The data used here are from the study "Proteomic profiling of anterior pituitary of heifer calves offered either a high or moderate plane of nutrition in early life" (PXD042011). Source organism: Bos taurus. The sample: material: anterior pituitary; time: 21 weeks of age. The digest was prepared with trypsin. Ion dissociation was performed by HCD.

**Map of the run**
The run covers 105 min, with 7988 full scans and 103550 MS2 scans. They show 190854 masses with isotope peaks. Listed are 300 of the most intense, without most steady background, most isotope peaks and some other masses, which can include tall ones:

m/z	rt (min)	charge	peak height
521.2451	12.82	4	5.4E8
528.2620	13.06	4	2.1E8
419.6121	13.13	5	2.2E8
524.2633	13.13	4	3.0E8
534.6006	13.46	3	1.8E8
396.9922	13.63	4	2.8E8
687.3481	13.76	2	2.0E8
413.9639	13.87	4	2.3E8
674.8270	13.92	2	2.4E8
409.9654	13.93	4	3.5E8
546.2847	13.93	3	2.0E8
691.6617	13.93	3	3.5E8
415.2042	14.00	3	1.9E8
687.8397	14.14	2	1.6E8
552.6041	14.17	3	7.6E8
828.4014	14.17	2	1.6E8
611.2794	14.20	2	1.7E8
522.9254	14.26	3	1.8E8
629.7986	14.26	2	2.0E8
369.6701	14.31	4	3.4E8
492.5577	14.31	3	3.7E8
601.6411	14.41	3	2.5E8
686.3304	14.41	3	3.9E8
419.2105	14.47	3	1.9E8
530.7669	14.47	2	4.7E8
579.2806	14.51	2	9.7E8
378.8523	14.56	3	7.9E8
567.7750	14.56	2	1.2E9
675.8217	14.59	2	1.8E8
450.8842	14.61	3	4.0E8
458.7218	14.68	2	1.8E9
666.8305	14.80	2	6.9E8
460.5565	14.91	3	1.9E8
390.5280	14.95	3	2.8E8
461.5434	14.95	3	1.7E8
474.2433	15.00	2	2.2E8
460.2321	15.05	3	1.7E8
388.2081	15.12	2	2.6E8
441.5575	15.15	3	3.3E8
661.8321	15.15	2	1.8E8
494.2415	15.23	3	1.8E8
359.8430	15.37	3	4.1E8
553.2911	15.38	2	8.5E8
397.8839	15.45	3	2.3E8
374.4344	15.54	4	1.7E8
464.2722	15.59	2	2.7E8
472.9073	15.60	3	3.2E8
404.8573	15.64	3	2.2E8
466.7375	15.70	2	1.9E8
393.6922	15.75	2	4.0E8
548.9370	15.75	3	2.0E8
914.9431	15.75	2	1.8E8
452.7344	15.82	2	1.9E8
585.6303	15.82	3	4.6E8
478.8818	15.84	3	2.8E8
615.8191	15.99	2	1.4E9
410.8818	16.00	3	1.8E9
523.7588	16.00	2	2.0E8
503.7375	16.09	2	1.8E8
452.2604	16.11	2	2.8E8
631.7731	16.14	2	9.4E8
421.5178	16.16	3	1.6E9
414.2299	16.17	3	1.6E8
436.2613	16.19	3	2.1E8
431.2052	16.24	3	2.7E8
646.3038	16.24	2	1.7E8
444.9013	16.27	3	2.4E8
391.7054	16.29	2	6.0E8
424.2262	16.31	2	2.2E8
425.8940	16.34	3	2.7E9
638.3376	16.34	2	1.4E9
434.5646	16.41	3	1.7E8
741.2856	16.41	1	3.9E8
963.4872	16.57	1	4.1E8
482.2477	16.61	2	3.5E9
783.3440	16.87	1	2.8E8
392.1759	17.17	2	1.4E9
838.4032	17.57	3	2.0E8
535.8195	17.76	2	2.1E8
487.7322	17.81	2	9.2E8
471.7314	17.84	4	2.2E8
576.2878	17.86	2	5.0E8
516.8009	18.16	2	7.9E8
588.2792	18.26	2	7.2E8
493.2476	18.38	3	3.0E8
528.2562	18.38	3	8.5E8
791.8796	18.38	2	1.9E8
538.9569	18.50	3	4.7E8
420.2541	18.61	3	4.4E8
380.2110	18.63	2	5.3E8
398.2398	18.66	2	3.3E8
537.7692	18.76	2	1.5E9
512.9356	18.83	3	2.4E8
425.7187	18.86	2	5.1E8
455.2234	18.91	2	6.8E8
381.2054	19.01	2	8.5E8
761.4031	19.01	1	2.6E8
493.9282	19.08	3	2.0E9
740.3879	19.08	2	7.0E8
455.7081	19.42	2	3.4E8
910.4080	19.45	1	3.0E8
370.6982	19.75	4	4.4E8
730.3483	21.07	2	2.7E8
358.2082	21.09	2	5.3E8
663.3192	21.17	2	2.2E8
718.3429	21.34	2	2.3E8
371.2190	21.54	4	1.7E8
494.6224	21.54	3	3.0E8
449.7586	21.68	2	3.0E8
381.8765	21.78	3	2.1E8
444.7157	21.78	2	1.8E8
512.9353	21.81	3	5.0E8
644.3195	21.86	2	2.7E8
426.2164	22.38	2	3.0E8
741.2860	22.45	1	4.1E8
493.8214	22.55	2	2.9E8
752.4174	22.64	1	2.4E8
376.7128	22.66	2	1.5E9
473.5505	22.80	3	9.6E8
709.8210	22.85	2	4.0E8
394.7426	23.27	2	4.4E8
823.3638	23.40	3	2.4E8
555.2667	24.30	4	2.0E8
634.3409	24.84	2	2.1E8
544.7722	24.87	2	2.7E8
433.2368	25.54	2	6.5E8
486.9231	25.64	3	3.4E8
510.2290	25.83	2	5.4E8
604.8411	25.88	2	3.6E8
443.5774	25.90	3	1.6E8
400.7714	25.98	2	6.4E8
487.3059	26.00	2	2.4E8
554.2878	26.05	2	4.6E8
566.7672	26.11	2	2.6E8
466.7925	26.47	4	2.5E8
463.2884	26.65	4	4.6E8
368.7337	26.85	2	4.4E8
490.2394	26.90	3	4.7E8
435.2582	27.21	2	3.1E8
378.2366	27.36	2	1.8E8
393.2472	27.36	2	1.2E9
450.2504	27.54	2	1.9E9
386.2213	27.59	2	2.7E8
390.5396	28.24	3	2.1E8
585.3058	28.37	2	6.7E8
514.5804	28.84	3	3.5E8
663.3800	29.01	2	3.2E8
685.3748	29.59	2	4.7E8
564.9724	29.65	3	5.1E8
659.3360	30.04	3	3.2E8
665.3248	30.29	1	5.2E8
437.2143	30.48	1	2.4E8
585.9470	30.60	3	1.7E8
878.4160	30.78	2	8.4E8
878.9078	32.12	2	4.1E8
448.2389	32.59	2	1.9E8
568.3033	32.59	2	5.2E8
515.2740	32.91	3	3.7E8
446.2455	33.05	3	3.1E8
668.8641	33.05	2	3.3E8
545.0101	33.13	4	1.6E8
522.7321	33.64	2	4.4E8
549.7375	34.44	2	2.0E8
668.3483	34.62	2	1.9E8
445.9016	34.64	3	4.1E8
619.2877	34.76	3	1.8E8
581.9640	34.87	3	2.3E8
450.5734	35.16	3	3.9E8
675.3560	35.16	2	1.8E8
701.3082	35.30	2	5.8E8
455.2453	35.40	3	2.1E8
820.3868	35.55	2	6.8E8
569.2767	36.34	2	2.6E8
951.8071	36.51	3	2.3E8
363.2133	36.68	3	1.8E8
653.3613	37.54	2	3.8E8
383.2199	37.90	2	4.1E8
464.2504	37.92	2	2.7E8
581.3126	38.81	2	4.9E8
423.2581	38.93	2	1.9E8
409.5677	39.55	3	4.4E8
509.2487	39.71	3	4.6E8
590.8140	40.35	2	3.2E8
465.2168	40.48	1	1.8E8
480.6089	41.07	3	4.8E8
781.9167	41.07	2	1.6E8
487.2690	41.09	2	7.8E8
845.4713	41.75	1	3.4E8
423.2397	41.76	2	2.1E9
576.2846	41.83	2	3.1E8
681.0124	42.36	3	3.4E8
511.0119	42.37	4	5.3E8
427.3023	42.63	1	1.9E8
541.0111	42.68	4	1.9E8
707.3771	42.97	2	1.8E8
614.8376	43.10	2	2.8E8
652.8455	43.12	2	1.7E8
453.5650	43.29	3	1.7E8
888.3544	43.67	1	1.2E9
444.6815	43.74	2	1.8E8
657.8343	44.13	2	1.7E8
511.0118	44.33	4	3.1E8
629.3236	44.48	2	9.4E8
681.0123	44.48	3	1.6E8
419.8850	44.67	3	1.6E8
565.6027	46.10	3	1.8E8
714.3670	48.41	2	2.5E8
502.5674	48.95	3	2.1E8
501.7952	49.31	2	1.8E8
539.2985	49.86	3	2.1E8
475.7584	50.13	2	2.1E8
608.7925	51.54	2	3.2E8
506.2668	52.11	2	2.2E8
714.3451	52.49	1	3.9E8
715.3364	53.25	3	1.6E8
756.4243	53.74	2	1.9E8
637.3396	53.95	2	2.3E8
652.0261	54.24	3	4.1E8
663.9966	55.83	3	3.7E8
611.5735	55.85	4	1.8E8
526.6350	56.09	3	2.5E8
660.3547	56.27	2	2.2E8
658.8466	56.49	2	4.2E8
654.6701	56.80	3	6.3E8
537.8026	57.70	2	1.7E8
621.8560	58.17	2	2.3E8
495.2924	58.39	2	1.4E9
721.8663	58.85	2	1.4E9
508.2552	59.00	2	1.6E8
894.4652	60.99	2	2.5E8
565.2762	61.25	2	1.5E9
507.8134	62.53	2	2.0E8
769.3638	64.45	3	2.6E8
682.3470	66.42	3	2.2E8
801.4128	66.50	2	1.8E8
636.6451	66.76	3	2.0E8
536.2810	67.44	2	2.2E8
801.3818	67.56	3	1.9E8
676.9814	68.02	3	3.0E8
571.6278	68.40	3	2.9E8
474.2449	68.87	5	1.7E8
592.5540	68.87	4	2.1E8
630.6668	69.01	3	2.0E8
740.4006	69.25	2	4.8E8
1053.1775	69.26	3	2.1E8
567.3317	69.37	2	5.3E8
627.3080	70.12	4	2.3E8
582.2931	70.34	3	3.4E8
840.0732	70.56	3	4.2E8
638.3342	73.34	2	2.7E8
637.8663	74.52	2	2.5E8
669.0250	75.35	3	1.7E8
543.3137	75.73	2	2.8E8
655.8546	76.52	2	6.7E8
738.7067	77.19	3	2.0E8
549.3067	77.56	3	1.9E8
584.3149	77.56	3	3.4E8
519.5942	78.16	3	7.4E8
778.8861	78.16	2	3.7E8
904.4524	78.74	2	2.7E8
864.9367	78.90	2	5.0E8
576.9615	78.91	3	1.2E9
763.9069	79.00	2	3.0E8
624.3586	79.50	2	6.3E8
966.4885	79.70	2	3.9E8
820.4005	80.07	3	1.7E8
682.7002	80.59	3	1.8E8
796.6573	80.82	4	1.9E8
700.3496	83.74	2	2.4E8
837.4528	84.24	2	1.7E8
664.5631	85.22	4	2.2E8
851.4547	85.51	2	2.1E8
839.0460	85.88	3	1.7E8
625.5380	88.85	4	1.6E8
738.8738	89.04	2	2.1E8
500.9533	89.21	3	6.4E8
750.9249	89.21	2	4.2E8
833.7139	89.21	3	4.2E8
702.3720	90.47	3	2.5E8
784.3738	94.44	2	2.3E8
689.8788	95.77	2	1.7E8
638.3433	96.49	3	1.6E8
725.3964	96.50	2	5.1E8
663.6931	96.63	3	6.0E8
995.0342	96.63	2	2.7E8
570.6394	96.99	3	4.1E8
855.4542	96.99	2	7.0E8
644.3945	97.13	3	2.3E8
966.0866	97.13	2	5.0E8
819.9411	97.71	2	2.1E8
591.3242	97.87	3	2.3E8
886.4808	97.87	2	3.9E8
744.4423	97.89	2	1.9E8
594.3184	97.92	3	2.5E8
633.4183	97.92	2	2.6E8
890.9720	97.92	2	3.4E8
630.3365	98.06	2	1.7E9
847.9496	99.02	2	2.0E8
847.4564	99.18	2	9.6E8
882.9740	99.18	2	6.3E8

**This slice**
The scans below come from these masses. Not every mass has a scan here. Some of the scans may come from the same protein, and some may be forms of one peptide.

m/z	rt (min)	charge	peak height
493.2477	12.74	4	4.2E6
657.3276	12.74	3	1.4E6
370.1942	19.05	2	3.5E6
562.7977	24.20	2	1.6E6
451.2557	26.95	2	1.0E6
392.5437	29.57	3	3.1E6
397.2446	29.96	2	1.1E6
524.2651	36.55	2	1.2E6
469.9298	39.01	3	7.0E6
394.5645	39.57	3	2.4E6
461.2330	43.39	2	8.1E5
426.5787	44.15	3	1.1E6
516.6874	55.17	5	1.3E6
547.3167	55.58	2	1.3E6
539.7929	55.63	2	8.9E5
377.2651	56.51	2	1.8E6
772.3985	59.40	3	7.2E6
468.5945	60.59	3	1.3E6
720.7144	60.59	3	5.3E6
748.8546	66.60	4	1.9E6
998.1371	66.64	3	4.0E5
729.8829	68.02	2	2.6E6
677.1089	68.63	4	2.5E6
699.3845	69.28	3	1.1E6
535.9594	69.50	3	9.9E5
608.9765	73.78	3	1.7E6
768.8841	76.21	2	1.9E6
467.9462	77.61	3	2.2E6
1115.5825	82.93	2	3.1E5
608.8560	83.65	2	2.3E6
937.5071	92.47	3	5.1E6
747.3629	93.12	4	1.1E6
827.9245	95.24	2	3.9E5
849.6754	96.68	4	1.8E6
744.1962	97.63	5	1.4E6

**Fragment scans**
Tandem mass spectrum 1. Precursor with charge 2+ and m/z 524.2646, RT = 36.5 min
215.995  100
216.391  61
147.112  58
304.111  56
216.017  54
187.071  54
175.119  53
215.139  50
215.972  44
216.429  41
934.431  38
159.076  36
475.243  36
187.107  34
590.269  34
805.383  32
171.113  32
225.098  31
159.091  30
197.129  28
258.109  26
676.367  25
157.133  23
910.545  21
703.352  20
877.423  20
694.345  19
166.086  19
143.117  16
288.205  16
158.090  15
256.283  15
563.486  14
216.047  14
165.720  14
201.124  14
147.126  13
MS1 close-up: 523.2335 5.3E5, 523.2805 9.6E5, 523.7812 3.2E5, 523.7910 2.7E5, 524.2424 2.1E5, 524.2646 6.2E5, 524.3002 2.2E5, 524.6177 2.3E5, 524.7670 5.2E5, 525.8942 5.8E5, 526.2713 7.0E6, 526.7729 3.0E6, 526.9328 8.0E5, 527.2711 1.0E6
Possible peptides:
- LGSSLDWNR - 0.99
Fragment assignments:
  175.119 y1
  475.243 y3
  590.269 y4
  703.352 y5
  877.423 y7
  934.431 y8
  171.113 b2
  158.090 y1-17
  143.117 a2
  159.091 imm(W)

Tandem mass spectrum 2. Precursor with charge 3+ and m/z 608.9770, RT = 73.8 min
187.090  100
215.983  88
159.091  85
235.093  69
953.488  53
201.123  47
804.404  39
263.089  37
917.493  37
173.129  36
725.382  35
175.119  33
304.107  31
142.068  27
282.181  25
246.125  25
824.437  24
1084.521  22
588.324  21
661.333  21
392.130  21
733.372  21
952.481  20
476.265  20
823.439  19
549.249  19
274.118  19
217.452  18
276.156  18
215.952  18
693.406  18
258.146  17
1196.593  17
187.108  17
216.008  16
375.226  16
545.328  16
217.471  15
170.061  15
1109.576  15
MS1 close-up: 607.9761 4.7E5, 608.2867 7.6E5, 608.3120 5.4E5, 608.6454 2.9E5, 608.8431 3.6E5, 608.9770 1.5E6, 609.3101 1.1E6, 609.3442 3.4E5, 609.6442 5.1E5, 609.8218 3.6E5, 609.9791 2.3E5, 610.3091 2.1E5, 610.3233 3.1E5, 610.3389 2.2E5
Possible peptides:
- ISWNQSAEALHNWIR - 0.90
Fragment assignments:
  175.119 y1
  588.324 y4
  725.382 y5
  1109.576 y9
  1196.593 y10
  201.123 b2
  804.404 y13-17(2+)
  173.129 a2
  159.091 imm(W)
Likely co-fragmented peptide: MMEMFGLVEK (2+), giving b2 263.089, y2 276.156, b3 392.130, y5 545.328, y7 823.439, y8 952.481

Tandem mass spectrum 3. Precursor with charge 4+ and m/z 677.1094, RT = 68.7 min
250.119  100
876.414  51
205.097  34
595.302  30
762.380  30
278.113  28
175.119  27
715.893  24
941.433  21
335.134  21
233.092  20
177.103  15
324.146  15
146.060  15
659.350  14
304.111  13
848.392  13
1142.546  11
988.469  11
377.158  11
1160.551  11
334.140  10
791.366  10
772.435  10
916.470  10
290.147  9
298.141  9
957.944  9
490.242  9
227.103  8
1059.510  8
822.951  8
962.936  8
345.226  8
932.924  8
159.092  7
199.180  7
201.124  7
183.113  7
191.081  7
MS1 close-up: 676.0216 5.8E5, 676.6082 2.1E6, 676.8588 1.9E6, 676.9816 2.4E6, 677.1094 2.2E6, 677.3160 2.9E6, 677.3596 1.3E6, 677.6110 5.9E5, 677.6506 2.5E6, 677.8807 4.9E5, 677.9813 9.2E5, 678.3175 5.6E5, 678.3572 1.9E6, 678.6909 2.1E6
Possible peptides:
- EVRETFPEATIIKPAEIFGREDR at M+2 - 0.90
Fragment assignments:
  175.119 y1
  290.147 y2
  595.302 y10(2+)
  659.350 y11(2+)
  715.893 y12(2+)
  772.435 y13(2+)
  822.951 y14(2+)
  762.380 b6
  988.469 b8
  1059.510 b9
  1160.551 b10
  1142.546 b10-18
  201.124 a2
  298.141 internal PEA
  490.242 internal FGRE

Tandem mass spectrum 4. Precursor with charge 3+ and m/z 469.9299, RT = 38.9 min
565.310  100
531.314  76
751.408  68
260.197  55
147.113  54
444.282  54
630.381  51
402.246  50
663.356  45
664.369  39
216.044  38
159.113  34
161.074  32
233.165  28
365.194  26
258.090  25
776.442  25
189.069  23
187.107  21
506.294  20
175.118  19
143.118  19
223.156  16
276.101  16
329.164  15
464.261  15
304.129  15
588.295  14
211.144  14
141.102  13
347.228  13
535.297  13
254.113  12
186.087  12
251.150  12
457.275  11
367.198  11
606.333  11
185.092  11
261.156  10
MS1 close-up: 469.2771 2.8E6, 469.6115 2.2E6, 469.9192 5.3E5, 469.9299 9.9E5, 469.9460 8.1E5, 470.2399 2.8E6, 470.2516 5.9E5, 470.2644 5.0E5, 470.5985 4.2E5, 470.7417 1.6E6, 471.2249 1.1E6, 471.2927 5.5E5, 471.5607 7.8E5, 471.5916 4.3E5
Possible peptides: no reliable match
Seems to contain ions of: LNHVAAGLVSPSLK (3+), giving y1 147.113, y2 260.197, y3 347.228, b3 365.194, y4 444.282, b4 464.261, y5 531.314, b5 535.297, b6 606.333, y6 630.381, b7 663.356, b8 776.442

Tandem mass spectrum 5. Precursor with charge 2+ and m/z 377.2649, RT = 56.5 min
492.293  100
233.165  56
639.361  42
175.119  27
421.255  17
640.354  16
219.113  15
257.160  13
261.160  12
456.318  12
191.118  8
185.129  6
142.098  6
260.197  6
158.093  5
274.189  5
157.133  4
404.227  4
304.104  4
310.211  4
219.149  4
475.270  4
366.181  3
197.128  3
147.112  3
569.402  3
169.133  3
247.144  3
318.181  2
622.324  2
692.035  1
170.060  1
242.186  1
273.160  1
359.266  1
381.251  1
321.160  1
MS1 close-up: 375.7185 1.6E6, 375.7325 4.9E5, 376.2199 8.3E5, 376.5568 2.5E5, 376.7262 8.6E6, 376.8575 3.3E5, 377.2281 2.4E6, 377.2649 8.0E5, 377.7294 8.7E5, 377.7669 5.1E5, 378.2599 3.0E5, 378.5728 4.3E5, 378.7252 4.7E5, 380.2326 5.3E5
Possible peptides:
- IAIPVLK - 0.90
Fragment assignments:
  147.112 y1
  260.197 y2
  359.266 y3
  456.318 y4
  569.402 y5
  185.129 b2
  242.186 y2-18
  157.133 a2

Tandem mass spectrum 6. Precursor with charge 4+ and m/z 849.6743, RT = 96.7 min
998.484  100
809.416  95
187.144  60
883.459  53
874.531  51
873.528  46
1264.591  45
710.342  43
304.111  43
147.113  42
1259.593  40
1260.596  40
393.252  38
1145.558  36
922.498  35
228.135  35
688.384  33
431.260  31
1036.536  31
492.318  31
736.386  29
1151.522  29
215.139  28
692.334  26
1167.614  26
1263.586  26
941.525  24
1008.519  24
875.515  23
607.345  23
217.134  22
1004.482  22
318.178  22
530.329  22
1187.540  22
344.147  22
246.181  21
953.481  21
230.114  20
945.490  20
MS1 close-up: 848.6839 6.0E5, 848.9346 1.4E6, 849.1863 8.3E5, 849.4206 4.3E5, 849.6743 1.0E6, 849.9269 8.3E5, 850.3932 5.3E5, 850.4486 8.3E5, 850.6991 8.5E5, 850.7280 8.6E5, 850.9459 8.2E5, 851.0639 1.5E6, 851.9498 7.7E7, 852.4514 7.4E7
Possible peptides:
- AVEHSSVVINLVGREWETQNFDFEDVFVK at M+2 - 0.95
Fragment assignments:
  147.113 y1
  246.181 y2
  393.252 y3
  492.318 y4
  607.345 y5
  736.386 y6
  883.459 y7
  998.484 y8
  1145.558 y9
  1259.593 y10
  710.342 b7
  809.416 b8
  922.498 b9
  1036.536 b10
  692.334 b7-18
  228.135 internal IN
  230.114 internal TQ
  344.147 internal EDV
  1260.596 y10+i

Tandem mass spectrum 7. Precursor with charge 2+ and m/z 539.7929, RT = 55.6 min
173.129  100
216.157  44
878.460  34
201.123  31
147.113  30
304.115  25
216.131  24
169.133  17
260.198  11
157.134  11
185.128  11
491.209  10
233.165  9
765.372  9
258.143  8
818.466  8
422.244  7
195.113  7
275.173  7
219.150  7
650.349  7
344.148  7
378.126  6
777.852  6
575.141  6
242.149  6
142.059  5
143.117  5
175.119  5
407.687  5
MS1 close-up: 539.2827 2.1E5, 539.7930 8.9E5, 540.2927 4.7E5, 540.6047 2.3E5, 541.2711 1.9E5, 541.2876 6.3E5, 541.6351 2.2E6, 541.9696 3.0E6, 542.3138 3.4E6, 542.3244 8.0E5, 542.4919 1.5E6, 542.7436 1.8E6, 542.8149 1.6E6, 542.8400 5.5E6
Possible peptides:
- TVIDDFIQK - 0.90
Fragment assignments:
  147.113 y1
  275.173 y2
  650.349 y5
  765.372 y6
  878.460 y7
  201.123 b2
  258.143 y2-17
  173.129 a2
  242.149 internal IQ
  378.126 internal DDF
  491.209 internal IDDF

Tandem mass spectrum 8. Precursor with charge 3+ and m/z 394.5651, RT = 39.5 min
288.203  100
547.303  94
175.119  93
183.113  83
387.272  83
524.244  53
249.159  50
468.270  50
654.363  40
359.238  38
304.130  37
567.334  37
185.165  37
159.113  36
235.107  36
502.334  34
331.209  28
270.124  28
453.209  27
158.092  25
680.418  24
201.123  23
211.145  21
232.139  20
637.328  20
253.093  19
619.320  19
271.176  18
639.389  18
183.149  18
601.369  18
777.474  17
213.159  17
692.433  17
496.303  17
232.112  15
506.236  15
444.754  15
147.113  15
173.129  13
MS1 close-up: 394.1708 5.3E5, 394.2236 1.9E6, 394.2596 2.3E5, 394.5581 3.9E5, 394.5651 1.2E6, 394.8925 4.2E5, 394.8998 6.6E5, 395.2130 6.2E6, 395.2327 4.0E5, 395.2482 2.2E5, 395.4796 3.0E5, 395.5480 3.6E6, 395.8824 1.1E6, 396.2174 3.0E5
Possible peptides:
- YLQPLVHVGR - 0.99
Fragment assignments:
  175.119 y1
  232.139 y2
  331.209 y3
  468.270 y4
  567.334 y5
  680.418 y6
  777.474 y7
  158.092 y1-17
  444.754 y8-17(2+)
  249.159 a2

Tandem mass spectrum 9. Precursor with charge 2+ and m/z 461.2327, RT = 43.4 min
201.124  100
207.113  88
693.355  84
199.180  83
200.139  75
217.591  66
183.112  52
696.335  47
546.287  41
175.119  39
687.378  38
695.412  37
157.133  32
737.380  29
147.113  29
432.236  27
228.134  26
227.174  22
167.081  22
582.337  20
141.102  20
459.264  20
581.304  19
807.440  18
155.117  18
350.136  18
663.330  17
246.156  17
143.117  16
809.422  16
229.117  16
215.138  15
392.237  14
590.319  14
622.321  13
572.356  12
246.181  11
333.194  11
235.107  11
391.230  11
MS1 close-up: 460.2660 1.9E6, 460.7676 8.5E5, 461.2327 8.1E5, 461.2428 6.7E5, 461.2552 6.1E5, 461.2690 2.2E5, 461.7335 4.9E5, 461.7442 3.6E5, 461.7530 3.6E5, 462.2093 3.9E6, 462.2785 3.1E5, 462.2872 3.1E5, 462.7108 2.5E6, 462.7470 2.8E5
Possible peptides:
- EVFNWAR - 0.98
Fragment assignments:
  175.119 y1
  246.156 y2
  432.236 y3
  546.287 y4
  693.355 y5
  229.117 b2
  201.124 a2

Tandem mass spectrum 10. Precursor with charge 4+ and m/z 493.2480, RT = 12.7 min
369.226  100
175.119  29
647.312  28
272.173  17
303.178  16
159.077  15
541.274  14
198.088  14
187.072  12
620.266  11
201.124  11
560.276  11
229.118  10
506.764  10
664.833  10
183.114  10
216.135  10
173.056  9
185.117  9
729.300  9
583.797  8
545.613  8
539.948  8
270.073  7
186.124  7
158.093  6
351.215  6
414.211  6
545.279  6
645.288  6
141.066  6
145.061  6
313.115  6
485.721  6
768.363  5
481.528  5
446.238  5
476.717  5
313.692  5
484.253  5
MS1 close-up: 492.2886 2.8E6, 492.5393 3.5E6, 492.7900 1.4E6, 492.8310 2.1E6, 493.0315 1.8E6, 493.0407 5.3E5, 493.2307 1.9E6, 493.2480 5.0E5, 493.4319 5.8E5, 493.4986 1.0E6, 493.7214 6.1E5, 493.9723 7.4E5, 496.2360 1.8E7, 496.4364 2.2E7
Possible peptides:
- TRRPKEEDATSGTGDPPR - 0.90
Fragment assignments:
  175.119 y1
  272.173 y2
  369.226 y3
  185.117 y3(2+)
  484.253 y4
  541.274 y5
  506.764 b8(2+)
  664.833 b12(2+)
  158.093 y1-17
  351.215 y3-18
  768.363 y8-18
  583.797 b10-18(2+)
  141.066 internal GT-18
  145.061 internal SG
  159.077 internal GT
  173.056 internal GD
  187.072 internal DA

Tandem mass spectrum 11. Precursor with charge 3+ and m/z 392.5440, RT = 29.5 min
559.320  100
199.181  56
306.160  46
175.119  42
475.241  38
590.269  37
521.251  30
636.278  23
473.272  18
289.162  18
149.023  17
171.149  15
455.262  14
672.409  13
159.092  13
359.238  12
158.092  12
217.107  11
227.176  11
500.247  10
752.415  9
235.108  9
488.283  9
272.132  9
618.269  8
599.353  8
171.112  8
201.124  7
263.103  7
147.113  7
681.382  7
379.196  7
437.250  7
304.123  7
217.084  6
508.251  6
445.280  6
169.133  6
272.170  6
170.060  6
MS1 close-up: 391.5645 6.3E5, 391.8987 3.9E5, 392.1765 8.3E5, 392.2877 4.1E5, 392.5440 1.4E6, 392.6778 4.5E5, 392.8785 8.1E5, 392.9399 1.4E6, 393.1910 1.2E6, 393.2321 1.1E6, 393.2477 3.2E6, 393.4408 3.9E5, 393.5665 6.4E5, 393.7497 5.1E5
Compared with scan 1, this peptide measures about 128.10 Da heavier. The peaks in common include scan 1's y1, y3 and y4.
Possible peptides:
- KLGSSLDWNR - 0.99
Fragment assignments:
  175.119 y1
  289.162 y2
  475.241 y3
  590.269 y4
  473.272 b5
  158.092 y1-17
  455.262 b5-18
  445.280 a5
  159.092 imm(W)

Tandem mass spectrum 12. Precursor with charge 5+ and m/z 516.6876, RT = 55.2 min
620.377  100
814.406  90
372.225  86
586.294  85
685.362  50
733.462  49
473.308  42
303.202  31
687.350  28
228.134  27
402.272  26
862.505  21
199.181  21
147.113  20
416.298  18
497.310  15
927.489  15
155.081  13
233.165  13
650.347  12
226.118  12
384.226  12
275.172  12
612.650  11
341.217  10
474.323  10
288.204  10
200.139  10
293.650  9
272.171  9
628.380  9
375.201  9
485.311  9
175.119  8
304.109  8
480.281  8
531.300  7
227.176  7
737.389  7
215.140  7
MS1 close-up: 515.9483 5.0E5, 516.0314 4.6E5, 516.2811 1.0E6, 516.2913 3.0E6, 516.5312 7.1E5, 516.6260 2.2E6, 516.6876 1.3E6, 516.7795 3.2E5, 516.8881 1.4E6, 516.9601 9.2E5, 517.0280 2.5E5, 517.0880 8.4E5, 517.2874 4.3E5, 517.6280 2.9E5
Possible peptides:
- GVINIIPGSGGVVGQHLSEHPDIRK - 0.60
- something unlisted - 0.40
Fragment assignments:
  147.113 y1
  416.298 y3
  628.380 y5
  384.226 b4
  497.310 b5
  200.139 y3-17(2+)
  480.281 b5-17
Likely co-fragmented peptide: LRNSDVEIFAVGVK (3+), giving y3 303.202, y4 402.272, y5 473.308, b5 586.294, y6 620.377, b6 685.362, y7 733.462, b7 814.406, y8 862.505, b8 927.489

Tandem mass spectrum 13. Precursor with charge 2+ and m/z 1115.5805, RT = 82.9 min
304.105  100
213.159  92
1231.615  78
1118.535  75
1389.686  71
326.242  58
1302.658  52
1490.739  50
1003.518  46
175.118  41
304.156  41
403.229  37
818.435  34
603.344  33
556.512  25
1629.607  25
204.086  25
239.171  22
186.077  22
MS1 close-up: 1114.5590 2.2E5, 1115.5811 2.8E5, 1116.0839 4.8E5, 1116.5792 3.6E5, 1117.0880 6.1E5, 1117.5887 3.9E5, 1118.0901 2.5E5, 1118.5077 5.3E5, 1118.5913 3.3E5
Possible peptides:
- VLILDDATSALDANSQSLVER - 0.99
Fragment assignments:
  175.118 y1
  304.156 y2
  403.229 y3
  603.344 y5
  818.435 y7
  1003.518 y9
  1118.535 y10
  1231.615 y11
  1302.658 y12
  1389.686 y13
  1490.739 y14
  213.159 b2
  326.242 b3

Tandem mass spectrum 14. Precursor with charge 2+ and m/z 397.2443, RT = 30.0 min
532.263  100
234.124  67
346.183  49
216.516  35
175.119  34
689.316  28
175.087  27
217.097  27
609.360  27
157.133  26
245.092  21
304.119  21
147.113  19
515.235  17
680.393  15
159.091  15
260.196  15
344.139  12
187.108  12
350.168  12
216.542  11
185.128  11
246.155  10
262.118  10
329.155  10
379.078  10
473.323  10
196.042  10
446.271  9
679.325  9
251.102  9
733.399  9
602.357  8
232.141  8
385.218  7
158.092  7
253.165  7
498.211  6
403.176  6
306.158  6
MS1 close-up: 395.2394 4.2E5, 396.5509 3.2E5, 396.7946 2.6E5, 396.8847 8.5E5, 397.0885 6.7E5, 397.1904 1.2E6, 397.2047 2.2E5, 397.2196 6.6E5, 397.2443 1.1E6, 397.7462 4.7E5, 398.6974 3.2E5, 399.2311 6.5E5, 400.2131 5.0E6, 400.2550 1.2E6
Possible peptides:
- LASYVLK - 0.60
- something unlisted - 0.40
Fragment assignments:
  147.113 y1
  260.196 y2
  609.360 y5
  680.393 y6
  185.128 b2
  157.133 a2

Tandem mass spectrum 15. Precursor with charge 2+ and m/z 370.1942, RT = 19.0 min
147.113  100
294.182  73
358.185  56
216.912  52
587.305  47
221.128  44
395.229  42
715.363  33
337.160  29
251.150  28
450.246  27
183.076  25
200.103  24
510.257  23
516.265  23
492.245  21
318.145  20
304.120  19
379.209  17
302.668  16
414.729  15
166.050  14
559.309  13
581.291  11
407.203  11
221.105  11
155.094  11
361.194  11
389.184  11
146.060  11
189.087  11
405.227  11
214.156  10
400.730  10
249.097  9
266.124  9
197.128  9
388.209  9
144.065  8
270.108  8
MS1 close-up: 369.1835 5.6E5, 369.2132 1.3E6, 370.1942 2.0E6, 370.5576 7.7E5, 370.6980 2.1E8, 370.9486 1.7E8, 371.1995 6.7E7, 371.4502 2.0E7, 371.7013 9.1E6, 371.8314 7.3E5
Possible peptides:
- MLGSGFK - 0.85
- something unlisted - 0.15
Fragment assignments:
  147.113 y1
  294.182 y2
  389.184 b4
  361.194 parent-18(2+)

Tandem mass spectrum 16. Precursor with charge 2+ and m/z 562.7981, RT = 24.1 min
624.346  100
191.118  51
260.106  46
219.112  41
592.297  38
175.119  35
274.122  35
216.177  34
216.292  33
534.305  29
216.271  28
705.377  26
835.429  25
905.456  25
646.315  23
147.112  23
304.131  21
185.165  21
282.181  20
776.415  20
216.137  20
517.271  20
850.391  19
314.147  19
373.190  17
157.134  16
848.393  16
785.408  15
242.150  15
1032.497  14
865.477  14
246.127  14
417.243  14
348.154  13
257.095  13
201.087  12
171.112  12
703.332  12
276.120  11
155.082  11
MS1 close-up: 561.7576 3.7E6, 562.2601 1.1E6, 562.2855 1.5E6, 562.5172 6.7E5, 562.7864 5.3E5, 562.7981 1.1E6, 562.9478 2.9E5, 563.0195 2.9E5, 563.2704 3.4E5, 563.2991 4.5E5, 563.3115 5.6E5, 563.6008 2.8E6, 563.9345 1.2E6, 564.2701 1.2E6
Possible peptides:
- VC(+57.02)LQPPPASR - 0.90
Fragment assignments:
  175.119 y1
  624.346 y6
  260.106 b2
  373.190 b3

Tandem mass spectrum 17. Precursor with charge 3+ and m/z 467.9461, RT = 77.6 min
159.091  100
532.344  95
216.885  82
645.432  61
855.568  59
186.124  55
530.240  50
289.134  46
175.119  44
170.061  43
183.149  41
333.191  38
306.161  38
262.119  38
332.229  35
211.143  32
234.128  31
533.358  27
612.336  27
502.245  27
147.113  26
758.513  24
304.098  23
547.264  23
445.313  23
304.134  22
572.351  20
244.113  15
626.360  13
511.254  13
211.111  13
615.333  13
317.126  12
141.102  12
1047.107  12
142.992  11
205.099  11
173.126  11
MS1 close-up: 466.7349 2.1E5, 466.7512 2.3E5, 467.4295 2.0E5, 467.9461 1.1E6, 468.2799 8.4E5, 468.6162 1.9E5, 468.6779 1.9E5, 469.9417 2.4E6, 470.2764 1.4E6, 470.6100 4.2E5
Possible peptides:
- WFGGVPLISLGKK - 0.99
Fragment assignments:
  147.113 y1
  332.229 y3
  445.313 y4
  532.344 y5
  645.432 y6
  758.513 y7
  855.568 y8
  547.264 b5
  306.161 a2
  262.119 internal FGG
  159.091 imm(W)

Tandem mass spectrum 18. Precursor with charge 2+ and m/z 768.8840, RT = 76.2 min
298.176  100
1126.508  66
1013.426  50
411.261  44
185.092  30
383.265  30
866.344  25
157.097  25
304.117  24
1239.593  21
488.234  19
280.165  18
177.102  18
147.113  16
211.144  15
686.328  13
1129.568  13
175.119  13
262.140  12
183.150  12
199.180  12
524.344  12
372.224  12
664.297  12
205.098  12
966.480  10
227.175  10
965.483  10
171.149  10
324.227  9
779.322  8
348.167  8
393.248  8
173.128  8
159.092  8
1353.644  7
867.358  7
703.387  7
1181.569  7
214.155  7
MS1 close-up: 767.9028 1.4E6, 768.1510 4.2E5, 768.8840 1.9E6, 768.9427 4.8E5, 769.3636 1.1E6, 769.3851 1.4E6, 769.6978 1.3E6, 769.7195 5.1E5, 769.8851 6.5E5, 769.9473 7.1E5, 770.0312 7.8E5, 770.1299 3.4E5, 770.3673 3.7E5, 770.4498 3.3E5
Possible peptides:
- SPLIIFSDC(+57.02)ELDK - 0.99
Fragment assignments:
  147.113 y1
  262.140 y2
  664.297 y5
  779.322 y6
  1013.426 y8
  1126.508 y9
  1239.593 y10
  185.092 b2
  298.176 b3
  411.261 b4
  524.344 b5
  280.165 b3-18
  393.248 b4-18
  157.097 a2
  383.265 a4
  183.150 internal PL-28
  199.180 internal LI-28
  211.144 internal PL
  227.175 internal LI
  324.227 internal PLI

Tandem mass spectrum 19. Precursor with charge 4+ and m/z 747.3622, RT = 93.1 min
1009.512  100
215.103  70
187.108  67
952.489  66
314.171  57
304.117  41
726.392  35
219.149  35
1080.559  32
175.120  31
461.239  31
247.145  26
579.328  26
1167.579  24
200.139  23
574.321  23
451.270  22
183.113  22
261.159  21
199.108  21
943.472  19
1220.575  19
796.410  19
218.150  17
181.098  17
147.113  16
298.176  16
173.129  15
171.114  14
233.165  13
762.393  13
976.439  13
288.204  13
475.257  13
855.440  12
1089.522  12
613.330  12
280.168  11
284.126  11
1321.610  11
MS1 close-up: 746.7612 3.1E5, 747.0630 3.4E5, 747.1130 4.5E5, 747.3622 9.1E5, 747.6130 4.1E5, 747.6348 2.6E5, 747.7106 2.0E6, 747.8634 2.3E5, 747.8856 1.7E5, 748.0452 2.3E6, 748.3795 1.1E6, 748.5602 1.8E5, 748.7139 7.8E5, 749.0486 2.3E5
Possible peptides:
- QVQRPGFFMEPTVFTDVEDHMYLAK at M+1 - 0.60
- something unlisted - 0.40
Fragment assignments:
  147.113 y1
  218.150 y2
  762.393 y6
  1321.610 y11
  796.410 b7-17
  943.472 b8-17
  200.139 a2

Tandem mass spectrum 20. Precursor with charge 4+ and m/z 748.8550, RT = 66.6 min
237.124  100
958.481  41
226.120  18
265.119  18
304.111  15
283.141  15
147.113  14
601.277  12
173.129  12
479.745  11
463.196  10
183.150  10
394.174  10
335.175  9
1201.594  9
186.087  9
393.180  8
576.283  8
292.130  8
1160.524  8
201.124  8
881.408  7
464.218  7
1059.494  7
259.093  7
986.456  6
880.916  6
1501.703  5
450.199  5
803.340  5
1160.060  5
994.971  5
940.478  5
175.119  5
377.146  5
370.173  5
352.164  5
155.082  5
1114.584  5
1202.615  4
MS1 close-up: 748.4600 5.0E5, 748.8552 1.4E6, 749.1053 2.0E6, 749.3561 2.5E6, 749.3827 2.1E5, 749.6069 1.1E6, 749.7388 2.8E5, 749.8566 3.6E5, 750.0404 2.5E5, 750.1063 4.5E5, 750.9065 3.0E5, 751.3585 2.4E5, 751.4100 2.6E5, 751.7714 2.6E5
Possible peptides:
- TYQGPQSLEEVC(+57.02)VYHSGVPIFHEGMK - 0.99
Fragment assignments:
  147.113 y1
  335.175 y3
  464.218 y4
  601.277 y5
  958.481 y8
  479.745 y8(2+)
  1201.594 y11
  880.916 y15(2+)
  994.971 y17(2+)
  1059.494 y18(2+)
  265.119 b2
  393.180 b3
  450.199 b4
  940.478 y8-18
  986.456 b9-18
  237.124 a2
  155.082 internal GP
  173.129 internal SL-28
  186.087 internal QG
  201.124 internal SL
  226.120 internal PQ
  259.093 internal EE
  283.141 internal QGP
  292.130 internal YQ
  370.173 internal GPQS

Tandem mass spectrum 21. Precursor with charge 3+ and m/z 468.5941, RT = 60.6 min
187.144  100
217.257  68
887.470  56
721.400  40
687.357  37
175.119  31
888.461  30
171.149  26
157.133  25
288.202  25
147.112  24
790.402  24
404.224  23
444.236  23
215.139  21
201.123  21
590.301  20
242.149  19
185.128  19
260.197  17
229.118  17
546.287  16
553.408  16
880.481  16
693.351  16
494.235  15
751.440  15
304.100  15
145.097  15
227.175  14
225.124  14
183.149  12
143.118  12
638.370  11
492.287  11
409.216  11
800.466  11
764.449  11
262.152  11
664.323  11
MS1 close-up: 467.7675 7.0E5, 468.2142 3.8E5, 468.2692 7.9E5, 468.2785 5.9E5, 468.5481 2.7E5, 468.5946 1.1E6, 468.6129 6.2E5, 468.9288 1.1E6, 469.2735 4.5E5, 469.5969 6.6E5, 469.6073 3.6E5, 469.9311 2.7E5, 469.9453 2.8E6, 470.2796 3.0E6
Possible peptides:
- LQFKPPFEEIR - 0.99
Fragment assignments:
  175.119 y1
  288.202 y2
  546.287 y4
  693.351 y5
  790.402 y6
  887.470 y7
  444.236 y7(2+)
  242.149 b2
  225.124 b2-17

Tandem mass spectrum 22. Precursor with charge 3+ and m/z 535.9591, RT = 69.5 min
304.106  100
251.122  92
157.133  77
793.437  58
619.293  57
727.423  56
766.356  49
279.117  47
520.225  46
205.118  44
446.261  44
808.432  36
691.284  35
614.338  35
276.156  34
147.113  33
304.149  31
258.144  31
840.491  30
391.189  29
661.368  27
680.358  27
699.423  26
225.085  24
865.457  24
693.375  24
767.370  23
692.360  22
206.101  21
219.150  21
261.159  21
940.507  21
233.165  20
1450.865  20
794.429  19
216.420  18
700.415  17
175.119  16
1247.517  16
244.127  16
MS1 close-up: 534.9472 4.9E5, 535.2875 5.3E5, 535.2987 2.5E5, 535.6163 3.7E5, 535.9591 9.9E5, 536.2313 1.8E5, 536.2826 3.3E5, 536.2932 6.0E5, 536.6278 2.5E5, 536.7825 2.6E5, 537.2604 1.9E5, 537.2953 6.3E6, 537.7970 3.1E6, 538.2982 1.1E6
Possible peptides:
- VNRPFLLFVEDEK - 0.99
Fragment assignments:
  147.113 y1
  276.156 y2
  391.189 y3
  520.225 y4
  619.293 y5
  766.356 y6
  614.338 b5
  727.423 b6
  258.144 y2-18

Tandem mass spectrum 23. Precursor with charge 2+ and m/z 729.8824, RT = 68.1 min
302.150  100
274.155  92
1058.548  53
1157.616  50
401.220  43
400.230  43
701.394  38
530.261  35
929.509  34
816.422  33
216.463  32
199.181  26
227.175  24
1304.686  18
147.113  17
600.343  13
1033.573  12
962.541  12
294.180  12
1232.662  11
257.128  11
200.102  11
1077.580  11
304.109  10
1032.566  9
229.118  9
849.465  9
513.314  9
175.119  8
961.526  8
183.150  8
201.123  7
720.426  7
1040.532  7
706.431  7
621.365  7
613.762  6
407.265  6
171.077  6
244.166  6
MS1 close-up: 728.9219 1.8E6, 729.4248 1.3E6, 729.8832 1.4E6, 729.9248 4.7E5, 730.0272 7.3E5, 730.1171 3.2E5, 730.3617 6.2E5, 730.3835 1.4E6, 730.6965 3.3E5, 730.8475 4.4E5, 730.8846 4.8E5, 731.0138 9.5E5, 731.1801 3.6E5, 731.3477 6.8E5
Possible peptides:
- (+57.02)-PFVELDTSLPAGR - 0.85
- something unlisted - 0.15
Fragment assignments:
  175.119 y1
  400.230 y4
  513.314 y5
  600.343 y6
  701.394 y7
  816.422 y8
  929.509 y9
  1058.548 y10
  1157.616 y11
  1304.686 y12
  302.150 b2
  401.220 b3
  530.261 b4
  1040.532 y10-18
  274.155 a2
  201.123 internal SL
  229.118 internal VE

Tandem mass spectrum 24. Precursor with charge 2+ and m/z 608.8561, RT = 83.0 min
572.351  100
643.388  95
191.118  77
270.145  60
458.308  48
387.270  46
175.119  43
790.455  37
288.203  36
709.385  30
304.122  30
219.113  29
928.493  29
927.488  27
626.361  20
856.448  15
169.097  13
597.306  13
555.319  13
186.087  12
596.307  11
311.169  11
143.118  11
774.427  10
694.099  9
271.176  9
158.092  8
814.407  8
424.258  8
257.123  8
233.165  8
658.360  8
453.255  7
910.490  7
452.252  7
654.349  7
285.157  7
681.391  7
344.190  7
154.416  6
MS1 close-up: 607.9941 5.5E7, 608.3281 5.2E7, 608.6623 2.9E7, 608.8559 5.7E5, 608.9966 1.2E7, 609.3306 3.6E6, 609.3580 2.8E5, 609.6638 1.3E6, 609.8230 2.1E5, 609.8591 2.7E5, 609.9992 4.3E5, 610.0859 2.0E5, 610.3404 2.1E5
Possible peptides: none found

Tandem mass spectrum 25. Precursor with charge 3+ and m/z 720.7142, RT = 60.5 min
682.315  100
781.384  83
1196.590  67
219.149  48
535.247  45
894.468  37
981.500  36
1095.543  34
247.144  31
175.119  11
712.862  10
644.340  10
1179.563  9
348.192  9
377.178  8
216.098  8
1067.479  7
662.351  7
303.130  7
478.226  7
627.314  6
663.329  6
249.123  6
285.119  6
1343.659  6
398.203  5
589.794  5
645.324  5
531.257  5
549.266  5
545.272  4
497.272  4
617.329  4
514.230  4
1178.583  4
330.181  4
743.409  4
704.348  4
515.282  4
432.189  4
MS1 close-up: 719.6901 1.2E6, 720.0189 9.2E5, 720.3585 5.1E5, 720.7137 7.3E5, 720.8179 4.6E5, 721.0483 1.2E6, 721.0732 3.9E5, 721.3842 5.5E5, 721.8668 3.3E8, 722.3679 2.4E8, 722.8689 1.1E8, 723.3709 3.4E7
Possible peptides: no reliable match

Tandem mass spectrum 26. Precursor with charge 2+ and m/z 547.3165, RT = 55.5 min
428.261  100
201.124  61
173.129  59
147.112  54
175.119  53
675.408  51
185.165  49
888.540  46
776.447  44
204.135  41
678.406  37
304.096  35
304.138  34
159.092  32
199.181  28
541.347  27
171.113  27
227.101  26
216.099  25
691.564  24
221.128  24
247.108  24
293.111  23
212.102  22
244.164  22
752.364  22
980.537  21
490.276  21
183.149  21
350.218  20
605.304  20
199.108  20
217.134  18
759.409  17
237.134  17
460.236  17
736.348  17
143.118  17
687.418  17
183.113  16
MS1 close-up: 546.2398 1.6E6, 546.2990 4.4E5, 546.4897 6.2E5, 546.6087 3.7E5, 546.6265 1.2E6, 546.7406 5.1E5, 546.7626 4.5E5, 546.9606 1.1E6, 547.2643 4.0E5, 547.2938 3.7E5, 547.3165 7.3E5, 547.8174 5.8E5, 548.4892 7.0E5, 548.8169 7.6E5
Possible peptides:
- LGFTGSTLIGK - 0.99
Fragment assignments:
  147.112 y1
  204.135 y2
  675.408 y7
  776.447 y8
  980.537 y10
  171.113 b2
  759.409 b8-18
  143.118 a2
Likely co-fragmented peptide: LSQYEEPIHLPGVR (3+), giving y1 175.119, b2 201.124, y4 428.261, y5 541.347, y6 678.406, y8 888.540

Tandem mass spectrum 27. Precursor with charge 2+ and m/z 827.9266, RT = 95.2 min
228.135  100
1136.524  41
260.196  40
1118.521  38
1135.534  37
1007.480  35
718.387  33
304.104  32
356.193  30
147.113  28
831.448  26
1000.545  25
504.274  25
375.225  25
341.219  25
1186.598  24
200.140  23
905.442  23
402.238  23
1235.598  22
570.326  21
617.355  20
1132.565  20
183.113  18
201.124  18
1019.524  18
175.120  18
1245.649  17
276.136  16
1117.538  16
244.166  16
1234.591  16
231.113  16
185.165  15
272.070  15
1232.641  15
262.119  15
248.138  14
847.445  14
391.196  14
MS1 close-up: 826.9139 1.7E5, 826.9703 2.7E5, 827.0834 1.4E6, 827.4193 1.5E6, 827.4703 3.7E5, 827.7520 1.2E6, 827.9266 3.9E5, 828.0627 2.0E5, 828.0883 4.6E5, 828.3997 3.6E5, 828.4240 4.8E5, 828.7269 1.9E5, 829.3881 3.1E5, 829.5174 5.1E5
Possible peptides:
- QFFNSSIIDVLSER - 0.99
Fragment assignments:
  175.120 y1
  391.196 y3
  504.274 y4
  718.387 y6
  831.448 y7
  1232.641 y11
  276.136 b2
  248.138 a2
Likely co-fragmented peptide: AGVLSQADYLNLVQC(+57.02)ETLEDLK (3+), giving y1 147.113, b3 228.135, y2 260.196, b4 341.219, y3 375.225, y5 617.355, y7 847.445, b9 905.442, y8 1007.480, b11 1132.565, y9 1135.534, b12 1245.649

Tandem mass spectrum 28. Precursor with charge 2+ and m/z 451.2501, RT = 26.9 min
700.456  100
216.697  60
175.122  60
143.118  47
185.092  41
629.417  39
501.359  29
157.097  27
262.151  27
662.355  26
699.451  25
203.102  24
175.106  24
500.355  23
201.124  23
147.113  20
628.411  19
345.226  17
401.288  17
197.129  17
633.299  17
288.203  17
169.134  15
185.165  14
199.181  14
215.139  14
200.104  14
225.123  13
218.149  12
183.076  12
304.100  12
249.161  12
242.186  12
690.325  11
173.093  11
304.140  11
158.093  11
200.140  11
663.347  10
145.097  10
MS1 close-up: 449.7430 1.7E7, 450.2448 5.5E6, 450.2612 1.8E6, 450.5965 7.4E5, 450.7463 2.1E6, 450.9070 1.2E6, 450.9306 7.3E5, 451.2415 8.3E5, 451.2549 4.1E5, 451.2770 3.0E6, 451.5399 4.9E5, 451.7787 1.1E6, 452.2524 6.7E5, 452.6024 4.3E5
Possible peptides: unknown

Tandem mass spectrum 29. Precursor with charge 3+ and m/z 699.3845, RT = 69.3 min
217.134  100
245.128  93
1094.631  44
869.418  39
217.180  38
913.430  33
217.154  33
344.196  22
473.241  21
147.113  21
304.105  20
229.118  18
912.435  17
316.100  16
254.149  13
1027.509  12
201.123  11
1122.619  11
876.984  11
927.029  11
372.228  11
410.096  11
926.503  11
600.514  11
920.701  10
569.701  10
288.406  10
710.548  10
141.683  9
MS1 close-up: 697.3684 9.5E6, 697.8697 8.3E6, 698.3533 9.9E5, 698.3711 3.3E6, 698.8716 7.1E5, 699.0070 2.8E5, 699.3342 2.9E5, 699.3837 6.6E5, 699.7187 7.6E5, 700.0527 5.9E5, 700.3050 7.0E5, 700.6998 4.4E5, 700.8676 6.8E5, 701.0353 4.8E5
Possible peptides:
- PFVELDTSLPAGRVPAGLEK - 0.90
Fragment assignments:
  147.113 y1
  1094.631 y11
  876.984 y17(2+)
  926.503 y18(2+)
  245.128 b2
  344.196 b3
  473.241 b4
  217.134 a2
  201.123 internal SL
  229.118 internal VE

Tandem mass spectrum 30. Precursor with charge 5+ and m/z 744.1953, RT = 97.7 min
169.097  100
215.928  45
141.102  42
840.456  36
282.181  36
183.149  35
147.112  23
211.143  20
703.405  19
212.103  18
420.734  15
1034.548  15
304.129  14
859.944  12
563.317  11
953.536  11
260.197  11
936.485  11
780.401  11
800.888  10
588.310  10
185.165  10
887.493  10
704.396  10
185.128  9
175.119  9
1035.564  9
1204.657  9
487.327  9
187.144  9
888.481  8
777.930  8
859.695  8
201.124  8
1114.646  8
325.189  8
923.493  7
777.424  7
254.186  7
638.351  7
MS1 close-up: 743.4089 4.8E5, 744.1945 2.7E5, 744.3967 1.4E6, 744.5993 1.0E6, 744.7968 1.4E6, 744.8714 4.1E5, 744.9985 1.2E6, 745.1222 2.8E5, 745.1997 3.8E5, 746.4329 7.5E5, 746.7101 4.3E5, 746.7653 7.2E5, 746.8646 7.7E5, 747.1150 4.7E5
Possible peptides:
- APLPNLEALHQAEIELSEHALTVDTAIHTDNLLK - 0.90
Fragment assignments:
  147.112 y1
  260.197 y2
  187.144 y3(2+)
  487.327 y4
  703.405 y6
  840.456 y7
  420.734 y7(2+)
  953.536 y8
  563.317 y10(2+)
  777.424 y14(2+)
  169.097 b2
  282.181 b3
  141.102 a2
  254.186 a3
  183.149 internal PL-28
  185.128 internal AL
  201.124 internal LS
  211.143 internal PL
  212.103 internal PN
  325.189 internal LPN
  638.351 internal PNLEAL
  777.930 y14(2+)+i

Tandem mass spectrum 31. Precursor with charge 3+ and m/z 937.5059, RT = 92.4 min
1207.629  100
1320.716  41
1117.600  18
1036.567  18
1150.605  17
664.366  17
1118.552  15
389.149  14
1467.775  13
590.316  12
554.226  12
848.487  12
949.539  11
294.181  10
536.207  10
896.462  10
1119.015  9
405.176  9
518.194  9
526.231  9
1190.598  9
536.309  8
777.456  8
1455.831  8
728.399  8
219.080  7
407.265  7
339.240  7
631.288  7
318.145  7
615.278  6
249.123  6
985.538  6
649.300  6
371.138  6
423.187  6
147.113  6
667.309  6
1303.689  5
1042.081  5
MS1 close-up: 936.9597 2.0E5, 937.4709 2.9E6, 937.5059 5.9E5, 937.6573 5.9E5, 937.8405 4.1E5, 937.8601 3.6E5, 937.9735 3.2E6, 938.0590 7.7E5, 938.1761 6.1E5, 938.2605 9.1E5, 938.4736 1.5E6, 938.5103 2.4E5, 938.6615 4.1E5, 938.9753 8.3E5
Possible peptides:
- IGEWELIQESAVPLKPLSGPGYTGIR - 0.60
- something unlisted - 0.40
Fragment assignments:
  1117.600 y11
  1455.831 y14
  985.538 y19(2+)
  1042.081 y20(2+)
  1320.716 y24(2+)
  615.278 b5

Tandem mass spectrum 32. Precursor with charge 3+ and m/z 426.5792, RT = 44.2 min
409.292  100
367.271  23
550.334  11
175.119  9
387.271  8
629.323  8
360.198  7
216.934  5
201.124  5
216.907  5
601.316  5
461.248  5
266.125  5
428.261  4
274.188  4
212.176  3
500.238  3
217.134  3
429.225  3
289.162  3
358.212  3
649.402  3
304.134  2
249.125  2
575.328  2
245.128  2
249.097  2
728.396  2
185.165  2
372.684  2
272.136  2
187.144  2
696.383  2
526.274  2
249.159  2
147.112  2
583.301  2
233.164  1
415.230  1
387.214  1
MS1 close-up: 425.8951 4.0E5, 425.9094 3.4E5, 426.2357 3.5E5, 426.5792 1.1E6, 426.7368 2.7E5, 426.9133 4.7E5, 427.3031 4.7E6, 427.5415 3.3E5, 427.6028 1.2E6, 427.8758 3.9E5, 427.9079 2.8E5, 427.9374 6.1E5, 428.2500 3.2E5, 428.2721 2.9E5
Possible peptides:
- ERTLEVYLVR - 0.99
Fragment assignments:
  175.119 y1
  274.188 y2
  387.271 y3
  550.334 y4
  649.402 y5
  629.323 b5
  728.396 b6

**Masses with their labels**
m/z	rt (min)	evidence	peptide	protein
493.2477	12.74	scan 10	TRRPKEEDATSGTGDPPR	USP5
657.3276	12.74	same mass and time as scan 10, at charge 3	TRRPKEEDATSGTGDPPR	USP5
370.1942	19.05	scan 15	MLGSGFK	a variant or close relative of IST1
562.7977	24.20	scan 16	VC(+57.02)LQPPPASR	VARS1
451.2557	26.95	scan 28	no label	-
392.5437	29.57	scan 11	KLGSSLDWNR	VARS1
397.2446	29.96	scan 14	LASYVLK (uncertain)	DYNC2H1, if the peptide is right
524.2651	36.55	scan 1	LGSSLDWNR	VARS1
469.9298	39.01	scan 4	no label	-
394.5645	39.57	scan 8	YLQPLVHVGR	Uterine milk protein (P46201)
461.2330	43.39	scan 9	EVFNWAR	DYNC2H1
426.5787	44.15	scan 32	ERTLEVYLVR	USP15
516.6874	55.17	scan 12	GVINIIPGSGGVVGQHLSEHPDIRK (uncertain)	ALDH1L2, if the peptide is right
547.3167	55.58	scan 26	LGFTGSTLIGK	ALDH1L2
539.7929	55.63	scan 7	TVIDDFIQK	DYNC2H1
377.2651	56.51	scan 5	IAIPVLK	DYNC2H1
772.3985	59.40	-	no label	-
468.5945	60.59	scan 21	LQFKPPFEEIR	DYNC2H1
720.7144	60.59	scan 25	no label	-
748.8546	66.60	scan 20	TYQGPQSLEEVC(+57.02)VYHSGVPIFHEGMK	CHORDC1
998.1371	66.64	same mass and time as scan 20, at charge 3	TYQGPQSLEEVC(+57.02)VYHSGVPIFHEGMK	CHORDC1
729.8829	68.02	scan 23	(+57.02)-PFVELDTSLPAGR	DDT
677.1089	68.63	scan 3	EVRETFPEATIIKPAEIFGREDR at M+2	NDUFA9
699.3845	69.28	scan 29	PFVELDTSLPAGRVPAGLEK	DDT
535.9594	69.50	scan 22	VNRPFLLFVEDEK	Uterine milk protein (P46201)
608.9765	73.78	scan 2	ISWNQSAEALHNWIR	ALDH1L2
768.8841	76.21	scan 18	SPLIIFSDC(+57.02)ELDK	ALDH1L2
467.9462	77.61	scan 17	WFGGVPLISLGKK	NDUFA9
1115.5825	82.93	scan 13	VLILDDATSALDANSQSLVER	TAP1
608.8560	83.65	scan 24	no label	-
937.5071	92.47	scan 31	IGEWELIQESAVPLKPLSGPGYTGIR (uncertain)	USP5, if the peptide is right
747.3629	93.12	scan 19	QVQRPGFFMEPTVFTDVEDHMYLAK at M+1 (uncertain)	ALDH1L2, if the peptide is right
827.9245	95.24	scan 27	QFFNSSIIDVLSER	DYNC2H1
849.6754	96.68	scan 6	AVEHSSVVINLVGREWETQNFDFEDVFVK at M+2	NDUFA9
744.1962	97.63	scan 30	APLPNLEALHQAEIELSEHALTVDTAIHTDNLLK	Uterine milk protein (P46201)

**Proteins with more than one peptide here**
- Scans 1, 11 and 16: 3 peptides of Valine--tRNA ligase (VARS1, E1BLV6). These scans cover residues 40-49 and 434-443 of its 1265 residues.
- Scans 2, 18 and 26: 3 peptides of formyltetrahydrofolate dehydrogenase (ALDH1L2, A0AAA9T8F7). These scans cover residues 258-272, 692-702 and 724-736 of its 948 residues. Scans 12 and 19 may belong here too.
- Scans 3, 6 and 17: 3 peptides of NADH dehydrogenase [ubiquinone] 1 alpha subcomplex subunit 9, mitochondrial (NDUFA9, P34943). These scans cover residues 119-147, 190-212 and 222-234 of its 380 residues.
- Scans 5, 7, 9, 21 and 27: 5 peptides of Cytoplasmic dynein 2 heavy chain 1 (DYNC2H1, A0AAA9TWT4). These scans cover residues 786-796, 917-925, 1192-1198, 2211-2217 and 3953-3966 of its 4314 residues. Scan 14 may belong here too.
- Scans 8, 22 and 30: 3 peptides of Uterine milk protein (P46201). These scans cover residues 116-125, 345-378 and 431-443 of its 459 residues.
- Scans 23 and 29: 2 peptides of D-dopachrome decarboxylase (DDT, A5PK65). These scans cover residues 2-21 of its 118 residues.